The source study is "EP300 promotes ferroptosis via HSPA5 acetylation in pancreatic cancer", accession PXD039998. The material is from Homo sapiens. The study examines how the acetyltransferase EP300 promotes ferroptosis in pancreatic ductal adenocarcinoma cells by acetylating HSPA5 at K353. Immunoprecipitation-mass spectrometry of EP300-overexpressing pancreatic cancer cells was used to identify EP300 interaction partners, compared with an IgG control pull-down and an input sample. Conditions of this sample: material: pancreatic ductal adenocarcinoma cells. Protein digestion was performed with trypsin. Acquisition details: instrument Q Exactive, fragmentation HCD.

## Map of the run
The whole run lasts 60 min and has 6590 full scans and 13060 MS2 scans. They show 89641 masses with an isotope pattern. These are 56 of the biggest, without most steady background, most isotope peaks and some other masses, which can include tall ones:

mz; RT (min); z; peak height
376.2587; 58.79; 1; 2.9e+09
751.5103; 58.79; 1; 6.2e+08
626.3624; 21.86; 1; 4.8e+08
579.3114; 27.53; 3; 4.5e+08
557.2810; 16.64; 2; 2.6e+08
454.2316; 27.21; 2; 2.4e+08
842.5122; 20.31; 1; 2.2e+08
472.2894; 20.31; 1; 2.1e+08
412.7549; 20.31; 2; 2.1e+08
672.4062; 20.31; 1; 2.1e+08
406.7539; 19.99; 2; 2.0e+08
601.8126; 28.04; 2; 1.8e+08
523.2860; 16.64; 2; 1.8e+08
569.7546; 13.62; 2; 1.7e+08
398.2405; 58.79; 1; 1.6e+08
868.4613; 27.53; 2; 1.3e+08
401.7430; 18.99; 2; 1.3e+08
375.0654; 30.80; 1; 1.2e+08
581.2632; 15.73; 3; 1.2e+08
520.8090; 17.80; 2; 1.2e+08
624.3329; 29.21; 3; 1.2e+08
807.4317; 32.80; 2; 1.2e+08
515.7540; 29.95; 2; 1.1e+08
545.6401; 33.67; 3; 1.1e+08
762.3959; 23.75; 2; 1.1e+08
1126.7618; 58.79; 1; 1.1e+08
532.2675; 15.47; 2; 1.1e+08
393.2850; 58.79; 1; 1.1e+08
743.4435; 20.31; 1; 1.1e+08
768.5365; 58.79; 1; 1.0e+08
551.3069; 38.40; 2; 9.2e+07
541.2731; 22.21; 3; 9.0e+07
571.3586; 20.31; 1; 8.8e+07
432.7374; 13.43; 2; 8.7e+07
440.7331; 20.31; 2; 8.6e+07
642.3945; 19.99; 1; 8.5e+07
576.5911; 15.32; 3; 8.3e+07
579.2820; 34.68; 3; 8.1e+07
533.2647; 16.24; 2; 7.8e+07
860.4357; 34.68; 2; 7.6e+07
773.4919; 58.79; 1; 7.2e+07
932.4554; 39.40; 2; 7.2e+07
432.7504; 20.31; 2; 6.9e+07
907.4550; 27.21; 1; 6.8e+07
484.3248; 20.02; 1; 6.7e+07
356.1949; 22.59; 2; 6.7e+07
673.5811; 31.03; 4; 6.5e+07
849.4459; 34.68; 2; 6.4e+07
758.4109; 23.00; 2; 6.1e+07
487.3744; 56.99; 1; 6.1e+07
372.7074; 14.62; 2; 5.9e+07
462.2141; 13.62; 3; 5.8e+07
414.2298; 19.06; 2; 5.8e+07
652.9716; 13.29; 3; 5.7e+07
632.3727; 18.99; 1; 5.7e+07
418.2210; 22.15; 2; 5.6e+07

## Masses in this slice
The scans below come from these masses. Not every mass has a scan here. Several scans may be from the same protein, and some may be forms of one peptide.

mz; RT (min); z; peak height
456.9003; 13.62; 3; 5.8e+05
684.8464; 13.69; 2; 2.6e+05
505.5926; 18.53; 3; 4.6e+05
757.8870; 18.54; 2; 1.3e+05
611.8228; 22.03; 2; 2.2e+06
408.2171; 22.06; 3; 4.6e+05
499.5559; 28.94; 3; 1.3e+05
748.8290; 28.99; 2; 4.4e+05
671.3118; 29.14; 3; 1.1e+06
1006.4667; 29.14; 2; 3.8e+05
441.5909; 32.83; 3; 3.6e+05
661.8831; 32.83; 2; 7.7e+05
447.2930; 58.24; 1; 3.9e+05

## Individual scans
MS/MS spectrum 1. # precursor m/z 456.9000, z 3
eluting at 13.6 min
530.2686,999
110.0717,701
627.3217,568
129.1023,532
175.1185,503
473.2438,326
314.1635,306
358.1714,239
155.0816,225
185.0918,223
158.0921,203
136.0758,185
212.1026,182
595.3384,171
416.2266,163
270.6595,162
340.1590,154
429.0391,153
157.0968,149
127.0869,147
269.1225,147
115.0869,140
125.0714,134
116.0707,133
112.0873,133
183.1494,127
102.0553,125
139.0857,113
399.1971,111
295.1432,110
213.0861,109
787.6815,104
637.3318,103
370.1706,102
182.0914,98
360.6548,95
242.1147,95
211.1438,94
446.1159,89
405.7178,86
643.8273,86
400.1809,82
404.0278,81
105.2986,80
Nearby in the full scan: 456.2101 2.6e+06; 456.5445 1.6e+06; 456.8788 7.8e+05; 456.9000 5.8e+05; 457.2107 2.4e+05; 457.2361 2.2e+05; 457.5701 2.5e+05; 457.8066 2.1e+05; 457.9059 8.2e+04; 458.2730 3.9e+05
Peptide: GGKDPLSSPGGPGSR
Confidence in the match: probable
Protein: Echinoderm microtubule-associated protein-like 3 (EML3, Q32P44)
Peak labels: 112.09 -> Imm-R-NH3, 127.09 -> internal-PG-CO, 155.08 -> internal-PG, 157.10 -> internal-SP-CO, 158.09 -> y1-NH3+, 175.12 -> y1+, 183.15 -> internal-PL-CO, 185.09 -> internal-SP, 211.14 -> internal-PL, 212.10 -> internal-PGG, 213.09 -> internal-DP, 242.11 -> internal-SPG, 269.12 -> internal-GGPG, 314.16 -> y7++, 340.16 -> b4-H2O+, 358.17 -> b4+, 399.20 -> y4-NH3+, 416.23 -> y4+, 473.24 -> y5+, 530.27 -> y6+, 627.32 -> y7+, 637.33 -> b7-H2O+

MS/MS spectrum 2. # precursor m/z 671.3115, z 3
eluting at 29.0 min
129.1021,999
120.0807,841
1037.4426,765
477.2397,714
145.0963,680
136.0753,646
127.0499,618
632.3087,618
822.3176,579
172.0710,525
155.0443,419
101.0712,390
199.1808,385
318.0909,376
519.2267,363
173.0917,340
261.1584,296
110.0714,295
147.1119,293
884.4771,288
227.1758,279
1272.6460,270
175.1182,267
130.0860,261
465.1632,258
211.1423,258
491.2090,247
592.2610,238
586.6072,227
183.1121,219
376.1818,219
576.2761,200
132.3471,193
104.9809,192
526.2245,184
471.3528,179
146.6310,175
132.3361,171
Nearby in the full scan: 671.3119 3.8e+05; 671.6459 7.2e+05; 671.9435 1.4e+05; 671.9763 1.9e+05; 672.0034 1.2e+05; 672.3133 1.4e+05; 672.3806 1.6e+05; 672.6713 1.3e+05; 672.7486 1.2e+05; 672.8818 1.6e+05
Peptide: GNSDDFILISKDDDGSSAR
Confidence in the match: probable
Protein: TBC1 domain family member 5 (TBC1D5, Q92609)
Peak labels: 120.08 -> Imm-F, 155.04 -> b2-NH3+, 172.07 -> b2+, 175.12 -> y1+, 318.09 -> internal-SDD, 376.18 -> internal-DFI, 477.24 -> y5+, 491.21 -> internal-DDFI, 519.23 -> y10++, 592.26 -> y6+, 632.31 -> y12++, 822.32 -> y8+, 1037.44 -> y10+

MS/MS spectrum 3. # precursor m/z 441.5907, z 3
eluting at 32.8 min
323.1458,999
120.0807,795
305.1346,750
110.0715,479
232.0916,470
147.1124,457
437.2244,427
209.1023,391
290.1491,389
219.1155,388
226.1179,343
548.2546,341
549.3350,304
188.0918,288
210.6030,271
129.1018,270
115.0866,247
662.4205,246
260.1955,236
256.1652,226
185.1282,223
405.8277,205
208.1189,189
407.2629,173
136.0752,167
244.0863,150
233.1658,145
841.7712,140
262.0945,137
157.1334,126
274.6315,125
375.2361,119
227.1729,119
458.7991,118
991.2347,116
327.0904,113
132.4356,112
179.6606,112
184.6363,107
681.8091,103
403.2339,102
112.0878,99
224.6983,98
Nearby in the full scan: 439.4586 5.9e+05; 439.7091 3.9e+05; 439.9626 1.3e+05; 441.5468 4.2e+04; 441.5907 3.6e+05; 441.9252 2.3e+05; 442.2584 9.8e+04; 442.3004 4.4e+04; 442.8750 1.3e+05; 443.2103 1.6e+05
Peptide: HANPQLLAAFIK
Confidence in the match: secure
Protein: Histone acetyltransferase p300 (EP300, Q09472)
Peak labels: 110.07 -> Imm-H, 120.08 -> Imm-F, 129.10 -> y1-H2O+, 147.11 -> y1+, 157.13 -> internal-LA-CO, 185.13 -> internal-LA, 209.10 -> b2+, 210.60 -> b4++, 226.12 -> internal-PQ, 227.17 -> internal-LL, 256.17 -> internal-LAA, 260.20 -> y2+, 274.63 -> b5++, 290.15 -> internal-AAF, 305.13 -> b3-H2O+, 323.15 -> b3+, 403.23 -> internal-LAAF, 407.26 -> y3+, 548.25 -> b5+, 549.34 -> y5+, 662.42 -> y6+

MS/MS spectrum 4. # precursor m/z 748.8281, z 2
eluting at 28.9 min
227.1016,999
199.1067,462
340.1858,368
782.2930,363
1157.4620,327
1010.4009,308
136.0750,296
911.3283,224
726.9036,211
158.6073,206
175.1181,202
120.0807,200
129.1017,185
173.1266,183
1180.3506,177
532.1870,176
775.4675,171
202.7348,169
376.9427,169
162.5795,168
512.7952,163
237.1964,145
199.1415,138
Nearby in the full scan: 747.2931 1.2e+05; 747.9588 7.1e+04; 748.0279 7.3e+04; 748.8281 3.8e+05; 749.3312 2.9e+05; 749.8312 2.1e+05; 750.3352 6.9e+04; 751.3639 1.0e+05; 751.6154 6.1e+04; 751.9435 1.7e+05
Peptide: PELFVEC[Carbamidomethyl]TEC[Carbamidomethyl]GR
Confidence in the match: secure
Protein: Histone acetyltransferase p300 (EP300, Q09472)
Peak labels: 120.08 -> Imm-F, 175.12 -> y1+, 199.11 -> a2+, 227.10 -> b2+, 340.19 -> b3+, 782.29 -> y6+, 911.33 -> y7+, 1010.40 -> y8+, 1157.46 -> y9+

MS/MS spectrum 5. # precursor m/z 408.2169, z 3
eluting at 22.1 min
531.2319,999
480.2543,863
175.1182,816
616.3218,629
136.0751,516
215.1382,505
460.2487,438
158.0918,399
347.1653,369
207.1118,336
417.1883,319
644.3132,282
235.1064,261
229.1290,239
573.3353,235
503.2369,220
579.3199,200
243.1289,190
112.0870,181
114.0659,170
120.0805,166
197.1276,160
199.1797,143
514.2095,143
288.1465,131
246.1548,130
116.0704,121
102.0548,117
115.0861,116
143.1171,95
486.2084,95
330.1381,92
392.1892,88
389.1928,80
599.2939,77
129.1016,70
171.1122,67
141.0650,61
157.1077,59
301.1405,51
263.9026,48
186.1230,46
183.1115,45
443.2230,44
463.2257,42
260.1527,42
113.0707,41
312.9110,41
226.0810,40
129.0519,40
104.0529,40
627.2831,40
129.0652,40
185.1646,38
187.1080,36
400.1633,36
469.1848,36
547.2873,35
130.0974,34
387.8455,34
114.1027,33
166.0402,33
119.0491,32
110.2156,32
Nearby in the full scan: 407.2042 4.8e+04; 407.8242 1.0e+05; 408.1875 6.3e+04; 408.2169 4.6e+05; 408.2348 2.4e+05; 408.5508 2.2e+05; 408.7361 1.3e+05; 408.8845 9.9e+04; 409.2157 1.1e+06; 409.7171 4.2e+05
Peptide: RMENLVAYAR
Confidence in the match: secure
Protein: Histone acetyltransferase p300 (EP300, Q09472)
Peak labels: 102.05 -> Imm-E, 104.05 -> Imm-M, 112.09 -> Imm-R-NH3, 136.08 -> Imm-Y, 143.12 -> internal-VA-CO, 157.11 -> y1-H2O+, 158.09 -> y1-NH3+, 171.11 -> internal-VA, 175.12 -> y1+, 207.11 -> internal-AY-CO, 229.13 -> y2-NH3+, 235.11 -> internal-AY, 246.15 -> y2+, 260.15 -> a2+, 288.15 -> b2+, 389.19 -> a3+, 392.19 -> y3-NH3+, 400.16 -> b3-NH3+, 417.19 -> b3+, 463.23 -> y4-NH3+, 480.25 -> y4+, 503.24 -> a4+, 514.21 -> b4-NH3+, 531.23 -> b4+, 579.32 -> y5+, 616.32 -> a5+, 627.28 -> b5-NH3+, 644.31 -> b5+

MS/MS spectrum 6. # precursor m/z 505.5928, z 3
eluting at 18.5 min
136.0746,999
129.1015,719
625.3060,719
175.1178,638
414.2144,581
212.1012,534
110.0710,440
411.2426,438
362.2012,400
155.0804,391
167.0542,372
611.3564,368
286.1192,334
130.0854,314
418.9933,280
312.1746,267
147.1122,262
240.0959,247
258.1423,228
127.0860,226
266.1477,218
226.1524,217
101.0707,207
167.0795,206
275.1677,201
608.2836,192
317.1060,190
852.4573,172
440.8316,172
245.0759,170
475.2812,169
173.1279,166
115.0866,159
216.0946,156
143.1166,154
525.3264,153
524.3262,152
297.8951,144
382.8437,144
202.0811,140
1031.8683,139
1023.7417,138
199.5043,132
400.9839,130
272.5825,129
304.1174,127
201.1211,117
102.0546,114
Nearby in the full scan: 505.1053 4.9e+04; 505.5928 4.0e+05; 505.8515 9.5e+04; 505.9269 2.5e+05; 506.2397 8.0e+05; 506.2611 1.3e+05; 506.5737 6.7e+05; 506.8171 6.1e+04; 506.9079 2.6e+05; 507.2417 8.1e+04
Peptide: KPGMPNVSNDLSQK
Confidence in the match: secure
Protein: Histone acetyltransferase p300 (EP300, Q09472)
Peak labels: 101.07 -> Imm-Q, 129.10 -> y1-H2O+, 130.09 -> y1-NH3+, 147.11 -> y1+, 226.15 -> b2+, 258.14 -> y2-NH3+, 266.15 -> b3-NH3+, 275.17 -> y2+, 286.12 -> internal-PGM, 317.11 -> internal-SND, 362.20 -> y3+, 414.21 -> b4+, 475.28 -> y4+, 608.28 -> b6-NH3+, 625.31 -> b6+

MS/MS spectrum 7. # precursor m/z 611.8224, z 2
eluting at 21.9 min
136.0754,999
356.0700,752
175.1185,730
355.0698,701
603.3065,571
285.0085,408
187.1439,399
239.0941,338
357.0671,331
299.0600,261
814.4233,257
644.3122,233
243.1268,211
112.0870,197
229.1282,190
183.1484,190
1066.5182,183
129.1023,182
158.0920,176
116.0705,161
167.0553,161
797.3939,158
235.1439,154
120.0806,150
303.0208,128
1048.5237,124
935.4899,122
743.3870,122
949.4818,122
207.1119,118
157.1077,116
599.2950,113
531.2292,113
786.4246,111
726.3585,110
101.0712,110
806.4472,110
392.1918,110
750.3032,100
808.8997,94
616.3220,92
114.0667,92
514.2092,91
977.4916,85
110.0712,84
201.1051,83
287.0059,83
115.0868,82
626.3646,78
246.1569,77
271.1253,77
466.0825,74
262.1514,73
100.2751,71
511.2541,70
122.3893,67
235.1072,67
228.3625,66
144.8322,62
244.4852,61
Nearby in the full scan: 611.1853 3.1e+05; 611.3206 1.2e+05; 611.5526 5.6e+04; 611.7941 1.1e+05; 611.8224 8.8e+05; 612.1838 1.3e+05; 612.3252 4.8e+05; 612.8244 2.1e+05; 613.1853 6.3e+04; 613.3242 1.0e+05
Same neutral mass as scan 5, in a different charge state and at about the same time. The peaks in common include that scan's b4+, b5+, y1+ and y2+.
Peptide: RMENLVAYAR
Confidence in the match: secure
Protein: Histone acetyltransferase p300 (EP300, Q09472)
Peak labels: 112.09 -> Imm-R-NH3, 136.08 -> Imm-Y, 157.11 -> y1-H2O+, 158.09 -> y1-NH3+, 175.12 -> y1+, 207.11 -> internal-AY-CO, 229.13 -> y2-NH3+, 235.11 -> internal-AY, 246.16 -> y2+, 271.13 -> b2-NH3+, 392.19 -> y3-NH3+, 514.21 -> b4-NH3+, 531.23 -> b4+, 603.31 -> precursor-NH3++, 616.32 -> a5+, 644.31 -> b5+, 726.36 -> b6-NH3+, 743.39 -> b6+, 786.42 -> a7+, 797.39 -> b7-NH3+, 806.45 -> y7+, 814.42 -> b7+, 935.49 -> y8+, 977.49 -> b8+, 1048.52 -> b9+, 1066.52 -> y9+

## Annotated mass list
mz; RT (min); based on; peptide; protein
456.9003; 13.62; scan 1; GGKDPLSSPGGPGSR; EML3
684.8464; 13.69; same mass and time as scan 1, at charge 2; GGKDPLSSPGGPGSR; EML3
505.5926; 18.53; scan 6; KPGMPNVSNDLSQK; EP300
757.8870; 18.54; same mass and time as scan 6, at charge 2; KPGMPNVSNDLSQK; EP300
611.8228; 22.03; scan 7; RMENLVAYAR; EP300
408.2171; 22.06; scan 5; RMENLVAYAR; EP300
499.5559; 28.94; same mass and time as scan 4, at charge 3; PELFVEC[Carbamidomethyl]TEC[Carbamidomethyl]GR; EP300
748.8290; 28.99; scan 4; PELFVEC[Carbamidomethyl]TEC[Carbamidomethyl]GR; EP300
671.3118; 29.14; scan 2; GNSDDFILISKDDDGSSAR; TBC1D5
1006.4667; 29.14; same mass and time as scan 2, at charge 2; GNSDDFILISKDDDGSSAR; TBC1D5
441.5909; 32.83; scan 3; HANPQLLAAFIK; EP300
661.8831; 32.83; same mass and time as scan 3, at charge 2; HANPQLLAAFIK; EP300
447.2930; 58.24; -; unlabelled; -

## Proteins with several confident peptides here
- Scans 3, 4, 5, 6 and 7: 4 peptides of Histone acetyltransferase p300 (EP300, Q09472). These scans cover residues 604-613, 1241-1252, 1570-1583 and 2075-2086 of its 2414 residues.